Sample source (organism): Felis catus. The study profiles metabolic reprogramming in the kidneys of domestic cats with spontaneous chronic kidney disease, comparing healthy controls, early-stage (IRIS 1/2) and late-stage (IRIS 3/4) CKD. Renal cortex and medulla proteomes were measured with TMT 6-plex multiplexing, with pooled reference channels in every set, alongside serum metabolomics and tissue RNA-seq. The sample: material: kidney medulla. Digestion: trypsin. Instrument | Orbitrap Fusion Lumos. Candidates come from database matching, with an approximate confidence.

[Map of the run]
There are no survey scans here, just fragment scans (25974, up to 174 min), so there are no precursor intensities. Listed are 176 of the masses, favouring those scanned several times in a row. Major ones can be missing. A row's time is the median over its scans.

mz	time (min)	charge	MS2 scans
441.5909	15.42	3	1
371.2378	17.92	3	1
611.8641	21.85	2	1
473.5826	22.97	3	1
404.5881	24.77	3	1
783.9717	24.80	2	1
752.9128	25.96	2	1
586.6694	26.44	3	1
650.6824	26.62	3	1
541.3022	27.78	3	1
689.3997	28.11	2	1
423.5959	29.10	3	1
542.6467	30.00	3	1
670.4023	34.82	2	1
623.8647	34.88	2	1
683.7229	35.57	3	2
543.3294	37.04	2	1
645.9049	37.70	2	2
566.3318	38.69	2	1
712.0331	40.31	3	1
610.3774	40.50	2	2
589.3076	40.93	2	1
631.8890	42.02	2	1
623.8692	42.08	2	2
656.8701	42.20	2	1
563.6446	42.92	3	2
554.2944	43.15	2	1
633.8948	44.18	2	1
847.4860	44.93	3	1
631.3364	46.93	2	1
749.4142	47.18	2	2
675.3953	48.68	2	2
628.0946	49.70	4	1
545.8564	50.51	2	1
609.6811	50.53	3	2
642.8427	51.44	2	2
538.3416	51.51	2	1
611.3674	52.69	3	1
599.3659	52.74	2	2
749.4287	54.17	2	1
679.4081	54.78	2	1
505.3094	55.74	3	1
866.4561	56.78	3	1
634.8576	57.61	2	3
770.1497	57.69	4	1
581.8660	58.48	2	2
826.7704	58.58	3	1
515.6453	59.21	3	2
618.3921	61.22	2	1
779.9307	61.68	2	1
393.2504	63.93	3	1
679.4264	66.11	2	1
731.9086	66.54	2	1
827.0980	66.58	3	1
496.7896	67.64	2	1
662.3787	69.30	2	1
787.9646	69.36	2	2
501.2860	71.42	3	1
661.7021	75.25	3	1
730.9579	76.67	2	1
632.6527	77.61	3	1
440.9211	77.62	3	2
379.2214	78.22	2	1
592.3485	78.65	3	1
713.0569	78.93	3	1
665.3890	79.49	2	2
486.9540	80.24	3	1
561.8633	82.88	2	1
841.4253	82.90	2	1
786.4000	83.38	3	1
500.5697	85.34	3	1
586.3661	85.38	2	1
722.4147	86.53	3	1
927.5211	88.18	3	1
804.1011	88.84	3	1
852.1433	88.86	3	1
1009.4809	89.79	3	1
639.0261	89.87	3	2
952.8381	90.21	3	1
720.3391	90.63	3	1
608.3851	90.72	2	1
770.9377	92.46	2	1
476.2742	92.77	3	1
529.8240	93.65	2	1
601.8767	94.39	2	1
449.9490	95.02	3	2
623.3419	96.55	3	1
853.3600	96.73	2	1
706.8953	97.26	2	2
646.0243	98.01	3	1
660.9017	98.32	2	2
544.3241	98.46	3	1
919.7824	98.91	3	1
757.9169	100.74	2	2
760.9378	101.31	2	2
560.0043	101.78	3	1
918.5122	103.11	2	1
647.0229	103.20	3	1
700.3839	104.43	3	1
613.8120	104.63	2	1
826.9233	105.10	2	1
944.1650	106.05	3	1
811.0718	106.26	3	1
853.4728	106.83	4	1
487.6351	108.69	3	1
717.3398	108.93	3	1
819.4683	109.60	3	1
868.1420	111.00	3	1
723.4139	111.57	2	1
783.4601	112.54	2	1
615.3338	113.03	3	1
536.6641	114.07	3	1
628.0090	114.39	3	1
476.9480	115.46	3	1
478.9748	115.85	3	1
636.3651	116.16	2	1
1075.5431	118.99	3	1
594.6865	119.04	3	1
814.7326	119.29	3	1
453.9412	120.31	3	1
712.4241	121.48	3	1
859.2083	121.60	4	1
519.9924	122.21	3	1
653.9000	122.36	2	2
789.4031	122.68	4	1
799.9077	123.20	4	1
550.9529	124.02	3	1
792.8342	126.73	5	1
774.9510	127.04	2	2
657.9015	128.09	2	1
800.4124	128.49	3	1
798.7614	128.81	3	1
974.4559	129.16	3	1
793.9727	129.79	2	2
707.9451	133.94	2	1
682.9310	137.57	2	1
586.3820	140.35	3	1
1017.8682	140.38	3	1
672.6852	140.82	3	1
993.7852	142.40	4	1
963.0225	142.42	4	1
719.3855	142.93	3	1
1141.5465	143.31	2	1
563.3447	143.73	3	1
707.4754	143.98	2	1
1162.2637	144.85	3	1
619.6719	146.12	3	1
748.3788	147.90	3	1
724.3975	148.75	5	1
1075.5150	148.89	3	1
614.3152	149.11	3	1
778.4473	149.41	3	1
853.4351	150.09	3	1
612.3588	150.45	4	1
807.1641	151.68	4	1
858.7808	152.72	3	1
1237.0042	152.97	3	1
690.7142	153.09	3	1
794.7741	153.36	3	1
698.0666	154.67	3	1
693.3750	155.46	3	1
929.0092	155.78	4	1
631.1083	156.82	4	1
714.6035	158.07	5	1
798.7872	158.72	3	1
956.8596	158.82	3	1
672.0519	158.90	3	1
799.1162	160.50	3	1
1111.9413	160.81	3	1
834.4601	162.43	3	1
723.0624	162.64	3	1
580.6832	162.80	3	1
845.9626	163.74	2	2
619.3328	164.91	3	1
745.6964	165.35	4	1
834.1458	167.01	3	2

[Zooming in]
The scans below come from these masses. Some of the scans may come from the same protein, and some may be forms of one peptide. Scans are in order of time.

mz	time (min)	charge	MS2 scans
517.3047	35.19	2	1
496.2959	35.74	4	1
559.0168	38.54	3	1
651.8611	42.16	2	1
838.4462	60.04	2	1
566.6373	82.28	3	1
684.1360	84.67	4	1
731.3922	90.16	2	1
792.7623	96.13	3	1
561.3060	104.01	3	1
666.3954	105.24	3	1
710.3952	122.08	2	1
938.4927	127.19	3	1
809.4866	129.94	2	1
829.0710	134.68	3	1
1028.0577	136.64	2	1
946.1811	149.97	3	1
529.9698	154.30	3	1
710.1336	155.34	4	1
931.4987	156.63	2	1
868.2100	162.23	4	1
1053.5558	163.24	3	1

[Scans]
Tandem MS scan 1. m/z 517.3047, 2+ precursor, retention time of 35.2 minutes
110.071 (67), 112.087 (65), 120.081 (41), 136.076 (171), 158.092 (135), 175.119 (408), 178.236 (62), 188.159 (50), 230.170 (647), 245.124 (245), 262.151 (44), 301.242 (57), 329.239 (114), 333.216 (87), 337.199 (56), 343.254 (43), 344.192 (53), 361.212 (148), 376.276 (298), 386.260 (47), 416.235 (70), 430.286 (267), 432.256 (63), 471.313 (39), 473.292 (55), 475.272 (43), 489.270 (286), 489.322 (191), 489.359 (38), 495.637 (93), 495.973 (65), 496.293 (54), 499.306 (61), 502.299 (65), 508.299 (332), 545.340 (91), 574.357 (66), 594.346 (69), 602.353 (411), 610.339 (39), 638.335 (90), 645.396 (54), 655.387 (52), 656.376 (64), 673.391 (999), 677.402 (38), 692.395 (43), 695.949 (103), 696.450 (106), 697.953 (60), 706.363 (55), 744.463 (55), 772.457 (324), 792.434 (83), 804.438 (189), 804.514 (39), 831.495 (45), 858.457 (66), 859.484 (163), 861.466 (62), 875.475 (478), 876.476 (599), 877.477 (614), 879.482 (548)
Ranked matches:
  [TMT6plex]-MQLAVSR (very high)
Protein: Plasmalemma vesicle associated protein (PLVAP, A0ABI8A7S7)
Marked peaks:
- imm. R-NH3, 112.087
- y1-NH3, 158.092
- y1, 175.119
- whole tag, 230.170
- y2-NH3, 245.124
- y2, 262.151
- a1, 333.216
- y6 2+, 337.199
- y3-NH3, 344.192
- b1, 361.212
- y4, 432.256
- b2, 489.270
- prec-H2O 2+, 508.299
- y5, 545.340
- a3, 574.357
- b3, 602.353
- a4, 645.396
- b4, 673.391
- a5, 744.463
- b5, 772.457
- a6, 831.495
- b6, 859.484

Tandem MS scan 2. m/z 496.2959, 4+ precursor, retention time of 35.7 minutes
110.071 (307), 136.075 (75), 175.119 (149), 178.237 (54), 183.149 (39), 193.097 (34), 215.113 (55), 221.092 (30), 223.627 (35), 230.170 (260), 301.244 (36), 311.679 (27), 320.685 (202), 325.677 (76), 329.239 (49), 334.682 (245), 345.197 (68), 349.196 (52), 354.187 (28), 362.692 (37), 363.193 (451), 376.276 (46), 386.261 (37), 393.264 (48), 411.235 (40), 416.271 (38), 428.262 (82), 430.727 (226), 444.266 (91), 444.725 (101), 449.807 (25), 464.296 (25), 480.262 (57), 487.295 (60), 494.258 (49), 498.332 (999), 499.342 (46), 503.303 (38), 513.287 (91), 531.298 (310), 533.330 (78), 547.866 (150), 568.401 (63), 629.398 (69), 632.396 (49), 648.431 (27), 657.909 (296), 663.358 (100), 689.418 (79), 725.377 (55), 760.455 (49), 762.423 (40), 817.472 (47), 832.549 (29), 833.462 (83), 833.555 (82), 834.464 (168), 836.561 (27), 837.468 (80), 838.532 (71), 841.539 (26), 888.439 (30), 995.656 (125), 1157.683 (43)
Ranked matches:
  [TMT6plex]-DVSHGYVPIK[TMT6plex]PGVR (very high)
Protein: AB hydrolase-1 domain-containing protein (EPHX2, A0ABI7ZL20)
Marked peaks:
- imm. H, 110.071
- imm. Y, 136.075
- y1, 175.119
- int. GY-CO, 193.097
- int. GY, 221.092
- whole tag, 230.170
- b4-H2O 2+, 325.677
- b4 2+, 334.682
- b1, 345.197
- b5-H2O 2+, 354.187
- b5 2+, 363.193
- y5 2+, 393.264
- y4-NH3, 411.235
- a2, 416.271
- y4, 428.262
- b2, 444.266
- b6 2+, 444.725
- y6 2+, 449.807
- b7 2+, 494.258
- y7 2+, 498.332
- a3, 503.303
- b3-H2O, 513.287
- b3, 531.298
- y8 2+, 547.866
- int. PIK[TMT6plex], 568.401
- y9 2+, 629.398
- y10 2+, 657.909
- b5, 725.377
- b11-H2O 2+, 817.472
- b6, 888.439
- y7, 995.656

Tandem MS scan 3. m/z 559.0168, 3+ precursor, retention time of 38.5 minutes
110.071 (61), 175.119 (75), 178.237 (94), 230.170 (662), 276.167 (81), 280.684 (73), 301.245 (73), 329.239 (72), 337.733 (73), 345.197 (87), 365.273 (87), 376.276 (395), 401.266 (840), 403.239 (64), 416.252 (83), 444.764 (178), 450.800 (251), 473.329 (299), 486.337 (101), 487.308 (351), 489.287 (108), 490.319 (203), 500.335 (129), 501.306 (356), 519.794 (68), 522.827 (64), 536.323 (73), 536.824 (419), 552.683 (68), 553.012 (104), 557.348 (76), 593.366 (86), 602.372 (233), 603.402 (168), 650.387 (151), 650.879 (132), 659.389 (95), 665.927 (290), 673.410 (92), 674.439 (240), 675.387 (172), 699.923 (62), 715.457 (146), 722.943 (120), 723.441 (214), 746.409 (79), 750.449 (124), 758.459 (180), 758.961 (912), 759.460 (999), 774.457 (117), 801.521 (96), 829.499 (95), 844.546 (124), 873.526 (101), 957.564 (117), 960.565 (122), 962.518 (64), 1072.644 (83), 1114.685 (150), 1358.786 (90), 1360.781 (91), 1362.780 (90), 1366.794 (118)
Ranked matches:
  [TMT6plex]-DK[TMT6plex]EGLALNK[TMT6plex] (very high)
Protein: Plasmalemma vesicle associated protein (PLVAP, A0ABI8A7S7)
Marked peaks:
- whole tag, 230.170
- b1, 345.197
- y1, 376.276
- b3 2+, 416.252
- b4 2+, 444.764
- y2, 490.319
- b5 2+, 501.306
- b6 2+, 536.824
- prec-H2O 3+, 553.012
- b7 2+, 593.366
- y3, 603.402
- b8 2+, 650.387
- y8 2+, 665.927
- y4, 674.439
- y6, 844.546
- b6, 1072.644

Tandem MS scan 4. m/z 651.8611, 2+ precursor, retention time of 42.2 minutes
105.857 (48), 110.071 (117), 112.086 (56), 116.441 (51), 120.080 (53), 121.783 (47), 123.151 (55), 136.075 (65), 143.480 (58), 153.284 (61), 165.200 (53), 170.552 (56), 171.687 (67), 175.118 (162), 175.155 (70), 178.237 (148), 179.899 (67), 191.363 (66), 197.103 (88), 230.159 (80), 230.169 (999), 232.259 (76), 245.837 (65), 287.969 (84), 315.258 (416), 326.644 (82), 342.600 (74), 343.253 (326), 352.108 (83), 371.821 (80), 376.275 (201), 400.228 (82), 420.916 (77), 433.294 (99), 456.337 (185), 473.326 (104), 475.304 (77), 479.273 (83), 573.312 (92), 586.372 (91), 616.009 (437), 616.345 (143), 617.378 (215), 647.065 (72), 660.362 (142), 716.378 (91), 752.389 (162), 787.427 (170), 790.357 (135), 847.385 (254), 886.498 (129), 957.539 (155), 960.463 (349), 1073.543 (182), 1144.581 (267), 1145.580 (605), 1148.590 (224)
Ranked matches:
  [TMT6plex]-LLGGC[Carbamidomethyl]GVAGGGR (very high)
Protein: Tensin 2 (TNS2, A0ABI8AMF4)
Marked peaks:
- imm. R-NH3, 112.086
- y1, 175.118
- whole tag, 230.169
- a1, 315.258
- b1, 343.253
- b2, 456.337
- y7, 573.312
- b6, 787.427
- y9, 790.357
- y10, 847.385
- b7, 886.498
- b8, 957.539
- y11, 960.463

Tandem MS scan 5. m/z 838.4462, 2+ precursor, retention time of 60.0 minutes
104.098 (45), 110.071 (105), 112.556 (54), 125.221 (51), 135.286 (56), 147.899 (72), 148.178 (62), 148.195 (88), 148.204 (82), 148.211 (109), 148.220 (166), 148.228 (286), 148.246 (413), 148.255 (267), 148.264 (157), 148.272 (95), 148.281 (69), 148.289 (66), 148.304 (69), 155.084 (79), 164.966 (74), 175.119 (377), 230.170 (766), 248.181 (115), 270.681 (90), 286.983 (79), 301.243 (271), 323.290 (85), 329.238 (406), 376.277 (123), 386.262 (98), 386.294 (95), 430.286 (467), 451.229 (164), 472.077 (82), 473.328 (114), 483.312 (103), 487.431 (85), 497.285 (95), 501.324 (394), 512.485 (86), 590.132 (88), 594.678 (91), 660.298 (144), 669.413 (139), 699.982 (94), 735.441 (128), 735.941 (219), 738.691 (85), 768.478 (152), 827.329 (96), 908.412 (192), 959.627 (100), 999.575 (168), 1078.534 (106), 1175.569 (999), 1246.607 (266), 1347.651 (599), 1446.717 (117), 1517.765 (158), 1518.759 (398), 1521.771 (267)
Ranked matches:
  [TMT6plex]-VTAPAVSGSPEFER (very high)
Protein: Microsomal glutathione S-transferase 2 (MGST2, A0ABI7VSE3)
Marked peaks:
- y1, 175.119
- whole tag, 230.170
- a1, 301.243
- b1, 329.238
- b2, 430.286
- y3, 451.229
- a3, 473.328
- b3-H2O, 483.312
- b3, 501.324
- y5-NH3, 660.298
- b5, 669.413
- b6, 768.478
- y8, 908.412
- b9, 999.575
- y11, 1175.569
- y12, 1246.607
- y13, 1347.651

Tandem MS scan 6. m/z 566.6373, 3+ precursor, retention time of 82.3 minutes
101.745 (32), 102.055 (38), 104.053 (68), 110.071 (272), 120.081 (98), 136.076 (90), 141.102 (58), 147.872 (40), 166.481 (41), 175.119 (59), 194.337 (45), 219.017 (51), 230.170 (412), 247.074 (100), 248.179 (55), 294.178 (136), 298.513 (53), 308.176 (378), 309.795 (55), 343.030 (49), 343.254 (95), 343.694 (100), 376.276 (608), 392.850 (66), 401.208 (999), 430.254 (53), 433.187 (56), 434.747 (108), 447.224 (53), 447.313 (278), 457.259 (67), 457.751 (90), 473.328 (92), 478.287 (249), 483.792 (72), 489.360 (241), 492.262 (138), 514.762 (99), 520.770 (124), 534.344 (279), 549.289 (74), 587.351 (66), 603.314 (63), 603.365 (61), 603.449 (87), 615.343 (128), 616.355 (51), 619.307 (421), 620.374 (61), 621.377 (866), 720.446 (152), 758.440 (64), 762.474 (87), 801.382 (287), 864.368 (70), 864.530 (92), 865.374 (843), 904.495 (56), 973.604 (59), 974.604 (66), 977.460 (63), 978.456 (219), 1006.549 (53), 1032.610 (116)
Ranked matches:
  [TMT6plex]-GM[Oxidation]GGAMDLVSSAK[TMT6plex] (high)
  [TMT6plex]-GMGGAM[Oxidation]DLVSSAK[TMT6plex] (very low)
Too few site-determining ions to place the modification firmly.
Protein: Succinyl-CoA:3-ketoacid-coenzyme A transferase (OXCT1, A0ABI7Z214)
Marked peaks, taking the likeliest candidate:
- imm. M, 104.053
- whole tag, 230.170
- y1, 376.276
- y2, 447.313
- y3, 534.344
- y4-H2O, 603.365
- b5, 619.307
- y4, 621.377
- y5, 720.446
- b7-CH4SO, 801.382
- b7, 865.374
- b8, 978.456

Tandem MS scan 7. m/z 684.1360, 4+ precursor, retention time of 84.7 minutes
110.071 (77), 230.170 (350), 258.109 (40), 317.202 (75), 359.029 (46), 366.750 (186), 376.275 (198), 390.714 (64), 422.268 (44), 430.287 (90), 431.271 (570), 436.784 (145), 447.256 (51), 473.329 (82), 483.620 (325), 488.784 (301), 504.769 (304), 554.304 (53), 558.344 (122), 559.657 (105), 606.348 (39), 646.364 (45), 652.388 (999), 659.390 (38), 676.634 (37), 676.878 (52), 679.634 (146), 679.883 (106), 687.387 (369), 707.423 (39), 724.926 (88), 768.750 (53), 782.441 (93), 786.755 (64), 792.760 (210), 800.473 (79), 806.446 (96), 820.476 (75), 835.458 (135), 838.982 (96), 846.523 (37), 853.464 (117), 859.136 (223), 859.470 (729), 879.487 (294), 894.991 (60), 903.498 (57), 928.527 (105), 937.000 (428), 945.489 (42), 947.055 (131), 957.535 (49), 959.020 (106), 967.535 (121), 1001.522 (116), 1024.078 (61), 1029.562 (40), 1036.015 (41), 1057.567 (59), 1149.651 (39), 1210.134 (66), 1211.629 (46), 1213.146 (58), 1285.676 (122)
Ranked matches:
  [TMT6plex]-SIQEIQELDK[TMT6plex]DDESLRK[TMT6plex] (very high)
Protein: Rho GDP-dissociation inhibitor 1 (ARHGDIA, A0ABI7YR66)
Marked peaks:
- whole tag, 230.170
- int. QE, 258.109
- b1, 317.202
- y4 2+, 366.750
- y1, 376.275
- y5-H2O 2+, 422.268
- b2, 430.287
- y5 2+, 431.271
- y8 3+, 483.620
- y6 2+, 488.784
- b3, 558.344
- y10 3+, 559.657
- a4, 659.390
- prec-H2O 4+, 679.634
- prec-NH3 4+, 679.883
- b4, 687.387
- y8 2+, 724.926
- y15 3+, 768.750
- y9 2+, 782.441
- b16 3+, 786.755
- b5, 800.473
- y16 3+, 806.446
- y10 2+, 838.982
- b11 2+, 879.487
- y11-NH3 2+, 894.991
- y11 2+, 903.498
- b6, 928.527
- b12 2+, 937.000
- y12-NH3 2+, 959.020
- y12 2+, 967.535
- b13 2+, 1001.522
- y13 2+, 1024.078
- b7, 1057.567
- b9, 1285.676

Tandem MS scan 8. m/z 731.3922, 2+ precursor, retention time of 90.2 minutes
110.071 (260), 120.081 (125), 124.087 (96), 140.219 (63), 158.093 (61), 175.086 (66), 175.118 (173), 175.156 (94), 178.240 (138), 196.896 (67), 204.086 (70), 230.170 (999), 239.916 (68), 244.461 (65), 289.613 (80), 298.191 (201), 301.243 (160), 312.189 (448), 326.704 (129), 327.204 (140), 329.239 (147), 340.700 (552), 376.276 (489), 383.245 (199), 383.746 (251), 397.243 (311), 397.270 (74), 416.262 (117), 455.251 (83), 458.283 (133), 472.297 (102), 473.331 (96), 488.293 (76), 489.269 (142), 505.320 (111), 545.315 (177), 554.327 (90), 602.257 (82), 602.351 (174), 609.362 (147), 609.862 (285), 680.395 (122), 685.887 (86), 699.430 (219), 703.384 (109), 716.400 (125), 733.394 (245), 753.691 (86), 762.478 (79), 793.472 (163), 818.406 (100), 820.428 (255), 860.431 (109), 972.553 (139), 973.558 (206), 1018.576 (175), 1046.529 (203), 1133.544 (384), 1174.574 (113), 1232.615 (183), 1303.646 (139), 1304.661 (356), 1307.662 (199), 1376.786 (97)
Ranked matches:
  [TMT6plex]-VC[Carbamidomethyl]LMSPEQLR (very high)
Protein: FAD-dependent oxidoreductase domain-containing protein 1 (FOXRED1, A0ABI7YWZ9)
Marked peaks:
- y1-NH3, 158.093
- y1, 175.118
- whole tag, 230.170
- a1, 301.243
- b1, 329.239
- y3, 416.262
- b2, 489.269
- b3, 602.351
- b4, 733.394
- b5, 820.428
- y7, 860.431
- b7, 1046.529
- y9, 1133.544
- b8, 1174.574

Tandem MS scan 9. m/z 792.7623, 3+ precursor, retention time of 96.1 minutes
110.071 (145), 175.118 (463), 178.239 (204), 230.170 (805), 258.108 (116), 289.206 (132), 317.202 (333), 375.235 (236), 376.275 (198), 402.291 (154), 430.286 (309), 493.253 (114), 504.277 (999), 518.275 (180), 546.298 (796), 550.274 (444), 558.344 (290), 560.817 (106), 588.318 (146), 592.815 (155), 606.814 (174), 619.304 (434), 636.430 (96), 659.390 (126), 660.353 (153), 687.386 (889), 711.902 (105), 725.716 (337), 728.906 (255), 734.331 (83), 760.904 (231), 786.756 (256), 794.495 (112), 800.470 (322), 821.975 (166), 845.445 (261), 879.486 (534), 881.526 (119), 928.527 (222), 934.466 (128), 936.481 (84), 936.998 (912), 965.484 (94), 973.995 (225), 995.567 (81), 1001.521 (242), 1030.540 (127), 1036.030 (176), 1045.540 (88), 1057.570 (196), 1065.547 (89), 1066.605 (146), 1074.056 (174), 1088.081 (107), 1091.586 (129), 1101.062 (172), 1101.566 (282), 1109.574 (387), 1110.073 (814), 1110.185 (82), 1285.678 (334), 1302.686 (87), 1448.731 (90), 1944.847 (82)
Compared with scan 7, this peptide measures about 357.25 Da lighter. Recurring here: that scan's b4, b5, b6, b7, b9, b11 2+, b12 2+ and b13 2+. Shifted by that mass, divided by the ion's charge: scan 7's y8 2+ to 546.298 (y7 2+ here), y10 2+ to 660.353 (y9 2+ here), y13 2+ to 845.445 (y12 2+ here).
Ranked matches:
  [TMT6plex]-SIQEIQELDK[TMT6plex]DDESLR (very high)
Protein: Rho GDP-dissociation inhibitor 1 (ARHGDIA, A0ABI7YR66)
Marked peaks:
- y1, 175.118
- whole tag, 230.170
- int. QE, 258.108
- a1, 289.206
- b1, 317.202
- y3, 375.235
- a2, 402.291
- b2, 430.286
- y4, 504.277
- y7 2+, 546.298
- b3, 558.344
- int. DK[TMT6plex]D, 588.318
- y5, 619.304
- a4, 659.390
- y9 2+, 660.353
- b4, 687.386
- y6, 734.331
- prec-H2O 3+, 786.756
- b5, 800.470
- b10 2+, 821.975
- y12 2+, 845.445
- b11 2+, 879.486
- b6, 928.527
- b12 2+, 936.998
- y14-NH3 2+, 965.484
- y14 2+, 973.995
- b13 2+, 1001.521
- y15 2+, 1030.540
- b14-H2O 2+, 1036.030
- b7, 1057.570
- y7, 1091.586
- b9, 1285.678
- y10, 1448.731

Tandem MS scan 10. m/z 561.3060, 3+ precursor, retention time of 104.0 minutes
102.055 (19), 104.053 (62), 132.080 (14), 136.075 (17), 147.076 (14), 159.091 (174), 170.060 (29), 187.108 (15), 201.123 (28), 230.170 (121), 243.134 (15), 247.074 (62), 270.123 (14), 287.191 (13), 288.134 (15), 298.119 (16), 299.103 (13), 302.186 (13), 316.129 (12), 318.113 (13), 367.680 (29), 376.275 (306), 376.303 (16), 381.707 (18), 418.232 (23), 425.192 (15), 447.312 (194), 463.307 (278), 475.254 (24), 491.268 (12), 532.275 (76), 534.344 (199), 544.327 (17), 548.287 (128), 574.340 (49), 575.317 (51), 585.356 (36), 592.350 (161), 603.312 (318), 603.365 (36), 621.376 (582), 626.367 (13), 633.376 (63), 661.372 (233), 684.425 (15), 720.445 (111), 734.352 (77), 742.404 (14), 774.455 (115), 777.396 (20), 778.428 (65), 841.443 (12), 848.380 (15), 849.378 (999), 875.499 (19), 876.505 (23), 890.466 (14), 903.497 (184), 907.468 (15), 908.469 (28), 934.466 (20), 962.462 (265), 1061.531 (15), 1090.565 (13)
Relative to scan 6, this peptide measures about 15.99 Da lighter. Recurring here: that scan's y1, y2, y3, y4 and y5. Moved by the same mass: that scan's b5 to 603.312, b7 to 849.378, b8 to 962.462.
Ranked matches:
  [TMT6plex]-GMGGAMDLVSSAK[TMT6plex] (very high)
Protein: Succinyl-CoA:3-ketoacid-coenzyme A transferase (OXCT1, A0ABI7Z214)
Marked peaks:
- imm. M, 104.053
- int. VS, 187.108
- whole tag, 230.170
- int. MD, 247.074
- b1, 287.191
- y4-H2O 2+, 302.186
- int. AMD, 318.113
- y1, 376.275
- b2, 418.232
- y2, 447.312
- b3, 475.254
- b4, 532.275
- y3, 534.344
- a5, 575.317
- b5, 603.312
- y4-H2O, 603.365
- y4, 621.376
- y5, 720.445
- b6, 734.352
- b7, 849.378
- a8, 934.466
- b8, 962.462
- b9, 1061.531
Apparently also in the isolation window: [TMT6plex]-SSSGLLEWESK[TMT6plex], charge 3, m/z 560.98; its peaks: y2 463.307, b3 491.268, b4 548.287, y3 592.350, b5 661.372, b6 774.455, y4 778.428, b7 903.497, y5 907.468

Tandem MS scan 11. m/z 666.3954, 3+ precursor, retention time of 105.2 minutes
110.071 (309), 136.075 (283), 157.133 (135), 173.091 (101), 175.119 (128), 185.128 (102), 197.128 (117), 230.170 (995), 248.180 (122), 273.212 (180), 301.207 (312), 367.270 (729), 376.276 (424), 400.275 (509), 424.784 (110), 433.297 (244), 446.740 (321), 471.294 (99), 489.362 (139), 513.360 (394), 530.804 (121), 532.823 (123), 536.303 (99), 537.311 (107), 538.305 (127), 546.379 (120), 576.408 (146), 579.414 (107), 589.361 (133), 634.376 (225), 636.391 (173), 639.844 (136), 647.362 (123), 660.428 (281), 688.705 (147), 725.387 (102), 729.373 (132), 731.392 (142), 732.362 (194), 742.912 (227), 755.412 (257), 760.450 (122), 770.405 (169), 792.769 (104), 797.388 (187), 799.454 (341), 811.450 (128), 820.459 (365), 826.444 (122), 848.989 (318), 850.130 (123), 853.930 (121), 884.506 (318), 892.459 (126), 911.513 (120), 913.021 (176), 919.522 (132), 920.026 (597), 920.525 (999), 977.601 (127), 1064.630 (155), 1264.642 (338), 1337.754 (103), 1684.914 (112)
Ranked matches:
  [TMT6plex]-AVLFC[Carbamidomethyl]LSEDK[TMT6plex]K[TMT6plex] (very high)
Protein: ADF-H domain-containing protein (MANF, A0ABI7ZQ15)
Marked peaks:
- whole tag, 230.170
- a1, 273.212
- b1, 301.207
- y2 2+, 367.270
- y1, 376.276
- b2, 400.275
- y3 2+, 424.784
- b3, 513.360
- y5 2+, 532.823
- y6 2+, 589.361
- b4, 660.428
- y8 2+, 742.912
- y9 2+, 799.454
- b10 2+, 811.450
- b5, 820.459
- y10 2+, 848.989
- y4, 977.601
- y5, 1064.630
- b9, 1264.642
- y7, 1337.754

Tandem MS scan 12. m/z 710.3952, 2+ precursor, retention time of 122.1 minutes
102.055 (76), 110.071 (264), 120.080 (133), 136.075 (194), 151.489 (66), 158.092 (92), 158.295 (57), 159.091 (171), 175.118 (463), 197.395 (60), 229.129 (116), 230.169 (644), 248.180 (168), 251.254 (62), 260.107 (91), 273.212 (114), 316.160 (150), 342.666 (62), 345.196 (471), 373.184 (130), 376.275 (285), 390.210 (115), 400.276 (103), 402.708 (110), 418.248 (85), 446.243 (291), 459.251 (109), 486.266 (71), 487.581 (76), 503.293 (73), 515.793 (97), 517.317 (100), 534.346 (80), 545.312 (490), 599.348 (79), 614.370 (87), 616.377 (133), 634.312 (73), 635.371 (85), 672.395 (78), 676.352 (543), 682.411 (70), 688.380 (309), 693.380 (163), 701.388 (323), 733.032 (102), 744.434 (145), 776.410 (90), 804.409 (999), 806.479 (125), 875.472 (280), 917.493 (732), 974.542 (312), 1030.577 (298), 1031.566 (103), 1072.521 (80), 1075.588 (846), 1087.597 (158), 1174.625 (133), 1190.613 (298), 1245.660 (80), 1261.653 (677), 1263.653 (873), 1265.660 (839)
Ranked matches:
  [TMT6plex]-DTVMQLLGSAR (very high)
Protein: Plasmalemma vesicle associated protein (PLVAP, A0ABI8A7S7)
Marked peaks:
- y1-NH3, 158.092
- y1, 175.118
- y2-NH3, 229.129
- whole tag, 230.169
- int. MQ, 260.107
- y3-NH3, 316.160
- b1, 345.196
- y4-NH3, 373.184
- y4, 390.210
- a2, 418.248
- b2, 446.243
- y5-NH3, 486.266
- y5, 503.293
- a3, 517.317
- b3, 545.312
- y6-NH3, 599.348
- y6, 616.377
- b4, 676.352
- prec-H2O 2+, 701.388
- y7, 744.434
- a5, 776.410
- b5, 804.409
- y8, 875.472
- b6, 917.493
- y9, 974.542
- b7, 1030.577
- y10, 1075.588
- b8, 1087.597
- b9, 1174.625
- b10, 1245.660

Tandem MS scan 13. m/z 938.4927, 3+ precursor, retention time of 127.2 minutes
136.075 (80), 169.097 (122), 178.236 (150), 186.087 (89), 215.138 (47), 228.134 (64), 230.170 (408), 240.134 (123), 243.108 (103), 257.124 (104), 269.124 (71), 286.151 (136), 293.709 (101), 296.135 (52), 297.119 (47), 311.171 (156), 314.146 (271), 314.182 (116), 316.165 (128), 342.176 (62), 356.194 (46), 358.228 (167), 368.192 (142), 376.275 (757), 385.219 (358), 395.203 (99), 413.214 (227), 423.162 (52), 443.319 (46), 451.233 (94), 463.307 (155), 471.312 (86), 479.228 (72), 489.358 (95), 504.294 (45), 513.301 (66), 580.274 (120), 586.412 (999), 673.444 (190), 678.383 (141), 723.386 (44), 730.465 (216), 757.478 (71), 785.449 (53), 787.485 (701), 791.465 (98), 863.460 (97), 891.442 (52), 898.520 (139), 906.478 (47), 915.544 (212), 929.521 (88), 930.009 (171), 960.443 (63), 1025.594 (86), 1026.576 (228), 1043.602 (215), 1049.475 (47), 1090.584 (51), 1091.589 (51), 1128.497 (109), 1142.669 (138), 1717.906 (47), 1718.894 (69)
Ranked matches:
  AGGAGVPAFYTSTGYGTLVQQGGSPIK[TMT6plex] (very high)
Protein: Succinyl-CoA:3-ketoacid-coenzyme A transferase (OXCT1, A0ABI7Z214)
Marked peaks:
- imm. Y, 136.075
- int. PA, 169.097
- b3, 186.087
- int. TL, 215.138
- int. VQ, 228.134
- whole tag, 230.170
- int. QGG, 243.108
- b4, 257.124
- a5, 286.151
- y3 2+, 293.709
- b5-H2O, 296.135
- b5, 314.146
- int. PAF, 316.165
- int. VQQ, 356.194
- y1, 376.275
- a6, 385.219
- b6-H2O, 395.203
- b6, 413.214
- int. PAFY, 479.228
- y2, 489.358
- y8-H2O 2+, 513.301
- int. PAFYT, 580.274
- y3, 586.412
- y4, 673.444
- y5, 730.465
- y6, 787.485
- b10, 891.442
- y7-NH3, 898.520
- y7, 915.544
- y8-H2O, 1025.594
- y8-NH3, 1026.576
- y8, 1043.602
- y9, 1142.669

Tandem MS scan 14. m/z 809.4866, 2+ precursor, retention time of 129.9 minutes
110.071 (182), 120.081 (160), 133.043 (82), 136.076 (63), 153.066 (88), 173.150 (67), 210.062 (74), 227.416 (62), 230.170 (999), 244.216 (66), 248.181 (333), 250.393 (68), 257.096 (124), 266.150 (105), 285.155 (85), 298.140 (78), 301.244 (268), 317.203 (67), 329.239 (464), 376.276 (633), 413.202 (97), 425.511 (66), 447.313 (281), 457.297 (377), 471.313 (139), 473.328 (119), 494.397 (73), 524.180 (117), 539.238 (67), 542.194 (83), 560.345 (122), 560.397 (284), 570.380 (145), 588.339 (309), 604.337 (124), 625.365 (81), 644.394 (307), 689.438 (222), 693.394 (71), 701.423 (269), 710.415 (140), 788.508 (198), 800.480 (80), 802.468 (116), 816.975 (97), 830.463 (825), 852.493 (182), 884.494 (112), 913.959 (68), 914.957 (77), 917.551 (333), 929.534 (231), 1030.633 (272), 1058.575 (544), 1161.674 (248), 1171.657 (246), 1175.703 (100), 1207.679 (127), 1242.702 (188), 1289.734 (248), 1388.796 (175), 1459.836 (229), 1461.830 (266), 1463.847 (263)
Ranked matches:
  [TMT6plex]-VQMLEVELAK[TMT6plex] (very high)
Protein: Plasmalemma vesicle associated protein (PLVAP, A0ABI8A7S7)
Marked peaks:
- whole tag, 230.170
- a1, 301.244
- b1, 329.239
- y1, 376.276
- y2, 447.313
- b2, 457.297
- a3, 560.345
- y3, 560.397
- b3, 588.339
- y4, 689.438
- b4, 701.423
- y5, 788.508
- prec-H2O 2+, 800.480
- a5, 802.468
- b5, 830.463
- y6, 917.551
- b6, 929.534
- y7, 1030.633
- b7, 1058.575
- y8, 1161.674
- b8, 1171.657
- b9, 1242.702
- y9, 1289.734

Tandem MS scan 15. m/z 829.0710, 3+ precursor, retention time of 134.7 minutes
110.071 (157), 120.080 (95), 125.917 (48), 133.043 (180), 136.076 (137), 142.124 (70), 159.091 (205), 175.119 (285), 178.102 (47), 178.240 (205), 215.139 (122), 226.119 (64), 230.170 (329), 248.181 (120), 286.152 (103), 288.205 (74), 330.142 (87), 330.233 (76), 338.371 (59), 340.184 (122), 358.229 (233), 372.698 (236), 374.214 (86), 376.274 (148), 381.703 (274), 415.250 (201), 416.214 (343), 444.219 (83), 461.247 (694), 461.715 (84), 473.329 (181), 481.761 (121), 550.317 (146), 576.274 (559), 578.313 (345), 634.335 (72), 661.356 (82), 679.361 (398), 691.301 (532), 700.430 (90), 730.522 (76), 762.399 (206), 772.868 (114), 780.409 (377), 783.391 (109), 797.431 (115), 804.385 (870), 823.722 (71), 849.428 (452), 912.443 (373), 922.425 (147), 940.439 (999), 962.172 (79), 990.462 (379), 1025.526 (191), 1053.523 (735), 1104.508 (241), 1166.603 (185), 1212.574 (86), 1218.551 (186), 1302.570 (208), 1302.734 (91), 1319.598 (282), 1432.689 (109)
Ranked matches:
  [TMT6plex]-QGYTTC[Carbamidomethyl]LLTNNWLDDSAQR (very high)
Protein: AB hydrolase-1 domain-containing protein (EPHX2, A0ABI7ZL20)
Marked peaks:
- imm. C(cam), 133.043
- imm. Y, 136.076
- imm. W, 159.091
- y1, 175.119
- int. LT, 215.139
- whole tag, 230.170
- y2-NH3, 286.152
- int. TNN, 330.142
- a1, 330.233
- b1, 358.229
- y3, 374.214
- b2, 415.250
- y4-NH3, 444.219
- y4, 461.247
- a3, 550.317
- y5, 576.274
- b3, 578.313
- b4-H2O, 661.356
- b4, 679.361
- y6, 691.301
- b5-H2O, 762.399
- b5, 780.409
- y7, 804.385
- a6, 912.443
- b6-H2O, 922.425
- b6, 940.439
- y8, 990.462
- a7, 1025.526
- b7, 1053.523
- y9, 1104.508
- b8, 1166.603
- y10, 1218.551
- y11-NH3, 1302.570
- y11, 1319.598
- y12, 1432.689

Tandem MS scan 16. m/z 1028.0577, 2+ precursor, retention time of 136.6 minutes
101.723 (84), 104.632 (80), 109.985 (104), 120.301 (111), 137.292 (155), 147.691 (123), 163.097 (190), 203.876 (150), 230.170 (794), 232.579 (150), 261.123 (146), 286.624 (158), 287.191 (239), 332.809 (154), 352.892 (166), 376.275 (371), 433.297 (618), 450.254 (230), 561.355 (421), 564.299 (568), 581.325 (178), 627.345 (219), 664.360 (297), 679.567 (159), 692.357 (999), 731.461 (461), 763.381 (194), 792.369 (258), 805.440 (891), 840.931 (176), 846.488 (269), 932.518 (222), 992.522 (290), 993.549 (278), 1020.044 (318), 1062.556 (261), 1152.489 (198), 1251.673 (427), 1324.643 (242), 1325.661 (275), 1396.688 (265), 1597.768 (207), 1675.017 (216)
Ranked matches:
  [TMT6plex]-GYNQLWAFDAVQGK[TMT6plex] (very high)
Protein: Protein AMBP (AMBP, E1CJT2)
Marked peaks:
- whole tag, 230.170
- b1, 287.191
- y1, 376.275
- y2, 433.297
- b2, 450.254
- y3, 561.355
- b3, 564.299
- a4, 664.360
- b4, 692.357
- y5, 731.461
- b5, 805.440
- y6, 846.488
- y7, 993.549
- b7, 1062.556
- b9, 1324.643

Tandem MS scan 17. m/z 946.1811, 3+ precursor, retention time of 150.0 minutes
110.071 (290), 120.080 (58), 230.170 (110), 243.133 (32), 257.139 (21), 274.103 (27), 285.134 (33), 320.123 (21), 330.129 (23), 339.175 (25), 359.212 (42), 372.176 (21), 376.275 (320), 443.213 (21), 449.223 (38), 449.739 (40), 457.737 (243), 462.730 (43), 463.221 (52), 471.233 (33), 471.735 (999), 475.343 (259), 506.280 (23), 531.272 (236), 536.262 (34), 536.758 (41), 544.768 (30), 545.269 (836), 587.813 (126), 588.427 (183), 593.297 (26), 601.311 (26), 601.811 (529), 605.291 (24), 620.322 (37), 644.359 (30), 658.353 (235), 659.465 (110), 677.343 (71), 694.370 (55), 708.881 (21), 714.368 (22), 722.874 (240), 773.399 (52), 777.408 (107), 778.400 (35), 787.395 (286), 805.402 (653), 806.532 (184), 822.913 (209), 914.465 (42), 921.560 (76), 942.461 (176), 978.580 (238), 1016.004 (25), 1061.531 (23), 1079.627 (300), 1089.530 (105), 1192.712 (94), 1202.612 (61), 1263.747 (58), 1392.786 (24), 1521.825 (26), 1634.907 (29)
Ranked matches:
  [TMT6plex]-EFNGQHFILEEAITGDFALVK[TMT6plex] (very high)
Protein: Succinyl-CoA:3-ketoacid-coenzyme A transferase (OXCT1, A0ABI7Z214)
Marked peaks:
- imm. H, 110.071
- imm. F, 120.080
- whole tag, 230.170
- int. LE, 243.133
- int. HF-CO, 257.139
- int. TGD, 274.103
- int. HF, 285.134
- int. GDF, 320.123
- int. EEA, 330.129
- b1, 359.212
- int. LEE, 372.176
- y1, 376.275
- int. LEEA, 443.213
- b6-H2O 2+, 462.730
- b6-NH3 2+, 463.221
- b6 2+, 471.735
- y2, 475.343
- b2, 506.280
- b7-H2O 2+, 536.262
- b7-NH3 2+, 536.758
- b7 2+, 545.269
- y3, 588.427
- b8-NH3 2+, 593.297
- b8 2+, 601.811
- b3, 620.322
- b9 2+, 658.353
- y4, 659.465
- b4, 677.343
- b10 2+, 722.874
- a5, 777.408
- b11 2+, 787.395
- b5, 805.402
- y5, 806.532
- b12 2+, 822.913
- a6, 914.465
- y6, 921.560
- b6, 942.461
- y7, 978.580
- b16 2+, 1016.004
- a7, 1061.531
- y8, 1079.627
- b7, 1089.530
- y9, 1192.712
- b8, 1202.612
- y10, 1263.747
- y11, 1392.786
- y12, 1521.825
- y13, 1634.907

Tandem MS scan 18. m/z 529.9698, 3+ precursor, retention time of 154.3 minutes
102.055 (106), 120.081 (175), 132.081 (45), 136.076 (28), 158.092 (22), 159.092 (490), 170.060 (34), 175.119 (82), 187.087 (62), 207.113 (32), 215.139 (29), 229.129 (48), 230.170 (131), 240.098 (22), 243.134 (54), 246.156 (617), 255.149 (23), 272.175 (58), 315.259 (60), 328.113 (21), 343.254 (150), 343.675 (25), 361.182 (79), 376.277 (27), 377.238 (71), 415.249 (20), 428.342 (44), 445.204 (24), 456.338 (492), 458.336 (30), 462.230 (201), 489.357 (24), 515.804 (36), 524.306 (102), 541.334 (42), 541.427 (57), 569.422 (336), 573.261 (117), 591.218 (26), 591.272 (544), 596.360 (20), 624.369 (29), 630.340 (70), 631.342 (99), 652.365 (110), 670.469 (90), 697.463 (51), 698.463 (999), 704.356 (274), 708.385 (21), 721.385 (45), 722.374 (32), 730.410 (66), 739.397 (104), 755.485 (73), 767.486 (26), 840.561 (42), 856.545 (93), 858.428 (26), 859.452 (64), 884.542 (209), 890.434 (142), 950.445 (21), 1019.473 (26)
Ranked matches:
  [TMT6plex]-ILIEWLETDAR (very high)
Protein: AB hydrolase-1 domain-containing protein (EPHX2, A0ABI7ZL20)
Marked peaks:
- imm. E, 102.055
- y1-NH3, 158.092
- imm. W, 159.092
- y1, 175.119
- int. IE-CO, 215.139
- y2-NH3, 229.129
- whole tag, 230.170
- int. IE, 243.134
- y2, 246.156
- a1, 315.259
- b1, 343.254
- y6-H2O 2+, 343.675
- y3, 361.182
- a2, 428.342
- y4-NH3, 445.204
- b2, 456.338
- y4, 462.230
- a3, 541.427
- b3, 569.422
- y5-H2O, 573.261
- y5, 591.272
- a4, 670.469
- b4, 698.463
- y6, 704.356
- a5, 856.545
- b5, 884.542
- y7, 890.434
- y8, 1019.473

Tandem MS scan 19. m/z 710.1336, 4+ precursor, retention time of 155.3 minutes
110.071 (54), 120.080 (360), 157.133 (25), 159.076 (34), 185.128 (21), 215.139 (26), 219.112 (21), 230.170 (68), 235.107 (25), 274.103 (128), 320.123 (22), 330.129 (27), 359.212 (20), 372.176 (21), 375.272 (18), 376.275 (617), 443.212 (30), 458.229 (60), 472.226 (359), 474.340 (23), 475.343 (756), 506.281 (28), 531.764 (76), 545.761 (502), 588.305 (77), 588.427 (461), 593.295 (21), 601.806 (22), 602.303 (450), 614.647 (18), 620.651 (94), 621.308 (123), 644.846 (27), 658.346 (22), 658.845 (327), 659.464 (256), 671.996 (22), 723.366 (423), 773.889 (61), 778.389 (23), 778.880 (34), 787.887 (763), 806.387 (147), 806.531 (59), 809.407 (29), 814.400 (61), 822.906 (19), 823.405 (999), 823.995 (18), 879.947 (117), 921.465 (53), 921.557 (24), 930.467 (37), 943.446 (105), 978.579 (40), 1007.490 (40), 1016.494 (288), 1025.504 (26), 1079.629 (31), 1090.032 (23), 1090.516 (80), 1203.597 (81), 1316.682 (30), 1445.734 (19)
Relative to scan 17, this peptide measures about 0.98 Da heavier. The peaks in common include scan 17's y1, y2, y3, y4, y5, y6, y7 and y8. Shifted by that mass, divided by the ion's charge: that scan's b3 to 621.308, b5 to 806.387, b6 to 943.446, b6 2+ to 472.226, b7 to 1090.516.
Ranked matches:
  [TMT6plex]-EFN[Deamidated]GQHFILEEAITGDFALVK[TMT6plex] (very high)
Protein: Succinyl-CoA:3-ketoacid-coenzyme A transferase (OXCT1, A0ABI7Z214)
Marked peaks:
- imm. H, 110.071
- imm. F, 120.080
- int. AI-CO, 157.133
- int. TG, 159.076
- int. AI, 185.128
- int. IT, 215.139
- int. FA, 219.112
- whole tag, 230.170
- int. TGD, 274.103
- int. FN[Deamidated]G, 320.123
- int. EEA, 330.129
- b1, 359.212
- int. LEE, 372.176
- y1, 376.275
- int. LEEA, 443.212
- b6 2+, 472.226
- y2, 475.343
- b2, 506.281
- b7 2+, 545.761
- y3, 588.427
- b8-H2O 2+, 593.295
- b8 2+, 602.303
- b3, 621.308
- b9 2+, 658.845
- y4, 659.464
- b10 2+, 723.366
- a5, 778.389
- b11-H2O 2+, 778.880
- b11 2+, 787.887
- b5, 806.387
- y5, 806.531
- b12-H2O 2+, 814.400
- b12 2+, 823.405
- b13 2+, 879.947
- b14-H2O 2+, 921.465
- y6, 921.557
- b14 2+, 930.467
- b6, 943.446
- y7, 978.579
- b16-H2O 2+, 1007.490
- b16 2+, 1016.494
- y8, 1079.629
- b17 2+, 1090.032
- b7, 1090.516
- b8, 1203.597
- b9, 1316.682
- b10, 1445.734

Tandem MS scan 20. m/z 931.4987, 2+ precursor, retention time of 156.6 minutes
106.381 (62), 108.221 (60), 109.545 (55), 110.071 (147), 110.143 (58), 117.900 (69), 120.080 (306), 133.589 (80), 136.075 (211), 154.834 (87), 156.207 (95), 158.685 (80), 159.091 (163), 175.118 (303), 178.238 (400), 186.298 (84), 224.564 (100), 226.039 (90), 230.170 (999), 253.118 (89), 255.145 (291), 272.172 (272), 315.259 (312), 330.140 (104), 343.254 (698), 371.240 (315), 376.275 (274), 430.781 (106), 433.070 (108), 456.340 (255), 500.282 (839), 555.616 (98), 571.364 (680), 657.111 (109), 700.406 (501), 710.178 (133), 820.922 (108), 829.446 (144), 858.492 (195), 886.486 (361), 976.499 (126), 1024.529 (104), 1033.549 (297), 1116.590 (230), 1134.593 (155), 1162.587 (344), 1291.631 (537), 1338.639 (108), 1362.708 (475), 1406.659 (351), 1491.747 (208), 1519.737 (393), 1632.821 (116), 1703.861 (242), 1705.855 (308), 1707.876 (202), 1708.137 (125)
Ranked matches:
  [TMT6plex]-LLDEWFTLDEVPR (very high)
Protein: Extended synaptotagmin 2 (ESYT2, A0ABI7VRF6)
Marked peaks:
- imm. F, 120.080
- imm. W, 159.091
- y1, 175.118
- whole tag, 230.170
- y2-NH3, 255.145
- y2, 272.172
- a1, 315.259
- b1, 343.254
- y3, 371.240
- b2, 456.340
- y4, 500.282
- b3, 571.364
- b4, 700.406
- y7, 829.446
- a5, 858.492
- b5, 886.486
- y8, 976.499
- b6, 1033.549
- b7-H2O, 1116.590
- b7, 1134.593
- y9, 1162.587
- y10, 1291.631
- b9, 1362.708
- y11, 1406.659
- b10, 1491.747
- y12, 1519.737

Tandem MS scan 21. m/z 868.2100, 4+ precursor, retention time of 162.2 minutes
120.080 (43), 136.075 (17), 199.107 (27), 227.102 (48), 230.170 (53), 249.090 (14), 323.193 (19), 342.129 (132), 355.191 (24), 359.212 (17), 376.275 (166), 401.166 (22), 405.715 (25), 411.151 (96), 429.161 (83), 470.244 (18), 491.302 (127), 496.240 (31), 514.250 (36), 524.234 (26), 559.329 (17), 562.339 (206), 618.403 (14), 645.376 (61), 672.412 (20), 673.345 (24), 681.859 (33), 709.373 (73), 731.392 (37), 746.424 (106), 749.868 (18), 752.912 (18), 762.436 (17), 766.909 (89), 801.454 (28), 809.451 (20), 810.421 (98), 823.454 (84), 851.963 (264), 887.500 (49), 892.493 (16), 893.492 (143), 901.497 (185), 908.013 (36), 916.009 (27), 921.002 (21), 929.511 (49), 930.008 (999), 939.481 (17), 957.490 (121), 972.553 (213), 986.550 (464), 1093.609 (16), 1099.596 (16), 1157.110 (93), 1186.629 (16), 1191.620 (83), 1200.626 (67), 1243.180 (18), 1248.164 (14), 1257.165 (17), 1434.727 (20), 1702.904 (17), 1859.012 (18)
Ranked matches:
  [TMT6plex]-ESLLEEFREVALGVGIPEDSIFTM[Oxidation]ADK[TMT6plex] (very high)
Protein: Protein AMBP (AMBP, E1CJT2)
Marked peaks:
- imm. F, 120.080
- int. PE-CO, 199.107
- int. PE, 227.102
- whole tag, 230.170
- int. TM[Oxidation], 249.090
- y4-CH4SO 2+, 323.193
- int. PED, 342.129
- y4 2+, 355.191
- b1, 359.212
- y1, 376.275
- y5 2+, 405.715
- int. PEDS, 429.161
- y6-H2O 2+, 470.244
- y2, 491.302
- b3, 559.329
- y3, 562.339
- y4-CH4SO, 645.376
- b4, 672.412
- b9-NH3 2+, 673.345
- b9 2+, 681.859
- y4, 709.373
- b10 2+, 731.392
- y5-CH4SO, 746.424
- y11 2+, 749.868
- b11 2+, 766.909
- b5, 801.454
- y5, 810.421
- b12 2+, 823.454
- b13 2+, 851.963
- b14-H2O 2+, 892.493
- y6-CH4SO, 893.492
- b14 2+, 901.497
- b15-H2O 2+, 921.002
- b15 2+, 930.008
- y6-H2O, 939.481
- y6, 957.490
- b16 2+, 986.550
- y8-CH4SO, 1093.609
- b18 2+, 1099.596
- b19 2+, 1157.110
- b20-H2O 2+, 1191.620
- b20 2+, 1200.626
- b21-H2O 2+, 1248.164
- b21 2+, 1257.165
- y11-CH4SO, 1434.727
- b15, 1859.012

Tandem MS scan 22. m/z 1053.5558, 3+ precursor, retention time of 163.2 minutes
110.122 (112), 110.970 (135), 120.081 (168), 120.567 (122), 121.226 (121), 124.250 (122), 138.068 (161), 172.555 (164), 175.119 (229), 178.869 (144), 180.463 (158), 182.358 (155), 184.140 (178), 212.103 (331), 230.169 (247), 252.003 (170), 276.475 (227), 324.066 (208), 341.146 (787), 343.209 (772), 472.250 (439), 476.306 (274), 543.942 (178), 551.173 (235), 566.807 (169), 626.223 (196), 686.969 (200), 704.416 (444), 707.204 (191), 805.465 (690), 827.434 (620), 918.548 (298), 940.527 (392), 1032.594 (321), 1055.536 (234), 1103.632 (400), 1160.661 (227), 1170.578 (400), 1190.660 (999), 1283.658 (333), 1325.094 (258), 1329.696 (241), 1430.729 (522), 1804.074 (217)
Ranked matches:
  [TMT6plex]-FVLDTLNASPNEVVFLDDIGANLEPAR (very high)
Protein: AB hydrolase-1 domain-containing protein (EPHX2, A0ABI7ZL20)
Marked peaks:
- imm. F, 120.081
- y1, 175.119
- int. PN, 212.103
- whole tag, 230.169
- int. PNE, 341.146
- y3, 343.209
- y4, 472.250
- b2, 476.306
- b4, 704.416
- b5, 805.465
- y8, 827.434
- b6, 918.548
- y9, 940.527
- b7, 1032.594
- b8, 1103.632
- y11, 1170.578
- b9, 1190.660
- y12, 1283.658
- y13, 1430.729

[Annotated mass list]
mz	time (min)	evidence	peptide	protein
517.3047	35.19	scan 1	[TMT6plex]-MQLAVSR	PLVAP
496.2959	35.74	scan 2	[TMT6plex]-DVSHGYVPIK[TMT6plex]PGVR	EPHX2
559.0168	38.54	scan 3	[TMT6plex]-DK[TMT6plex]EGLALNK[TMT6plex]	PLVAP
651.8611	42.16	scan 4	[TMT6plex]-LLGGC[Carbamidomethyl]GVAGGGR	TNS2
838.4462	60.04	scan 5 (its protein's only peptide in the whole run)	[TMT6plex]-VTAPAVSGSPEFER	MGST2 (rests on one peptide)
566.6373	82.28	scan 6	[TMT6plex]-GM[Oxidation]GGAMDLVSSAK[TMT6plex] (site uncertain)	OXCT1
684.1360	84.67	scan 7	[TMT6plex]-SIQEIQELDK[TMT6plex]DDESLRK[TMT6plex]	ARHGDIA
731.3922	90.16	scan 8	[TMT6plex]-VC[Carbamidomethyl]LMSPEQLR	FOXRED1
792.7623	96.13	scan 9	[TMT6plex]-SIQEIQELDK[TMT6plex]DDESLR	ARHGDIA
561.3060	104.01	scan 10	[TMT6plex]-GMGGAMDLVSSAK[TMT6plex]	OXCT1
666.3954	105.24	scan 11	[TMT6plex]-AVLFC[Carbamidomethyl]LSEDK[TMT6plex]K[TMT6plex]	MANF
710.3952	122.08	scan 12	[TMT6plex]-DTVMQLLGSAR	PLVAP
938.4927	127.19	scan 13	AGGAGVPAFYTSTGYGTLVQQGGSPIK[TMT6plex]	OXCT1
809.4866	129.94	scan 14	[TMT6plex]-VQMLEVELAK[TMT6plex]	PLVAP
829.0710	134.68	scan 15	[TMT6plex]-QGYTTC[Carbamidomethyl]LLTNNWLDDSAQR	EPHX2
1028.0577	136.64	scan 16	[TMT6plex]-GYNQLWAFDAVQGK[TMT6plex]	AMBP
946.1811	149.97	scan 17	[TMT6plex]-EFNGQHFILEEAITGDFALVK[TMT6plex]	OXCT1
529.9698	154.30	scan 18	[TMT6plex]-ILIEWLETDAR	EPHX2
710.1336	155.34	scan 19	[TMT6plex]-EFN[Deamidated]GQHFILEEAITGDFALVK[TMT6plex]	OXCT1
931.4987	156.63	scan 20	[TMT6plex]-LLDEWFTLDEVPR	ESYT2
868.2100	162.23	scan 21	[TMT6plex]-ESLLEEFREVALGVGIPEDSIFTM[Oxidation]ADK[TMT6plex]	AMBP
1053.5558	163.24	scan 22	[TMT6plex]-FVLDTLNASPNEVVFLDDIGANLEPAR	EPHX2

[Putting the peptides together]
- Scans 1, 3, 12 and 14: 4 peptides of Plasmalemma vesicle associated protein (PLVAP, A0ABI8A7S7). These scans cover residues 95-105, 164-173, 181-189 and 376-382 of its 481 residues.
- Scans 2, 15, 18 and 22: 4 peptides of AB hydrolase-1 domain-containing protein (EPHX2, A0ABI7ZL20). These scans cover residues 114-132, 167-193, 235-248 and 536-546 of its 554 residues.
- Scans 6, 10, 13, 17 and 19: 3 peptides of Succinyl-CoA:3-ketoacid-coenzyme A transferase (OXCT1, A0ABI7Z214). These scans cover residues 147-173, 191-211 and 422-434 of its 520 residues.
- Scans 7 and 9: 2 peptides of Rho GDP-dissociation inhibitor 1 (ARHGDIA, A0ABI7YR66). These scans cover residues 90-106 of its 260 residues.
- Scans 16 and 21: 2 peptides of Protein AMBP (AMBP, E1CJT2). These scans cover residues 159-185 and 298-311 of its 352 residues.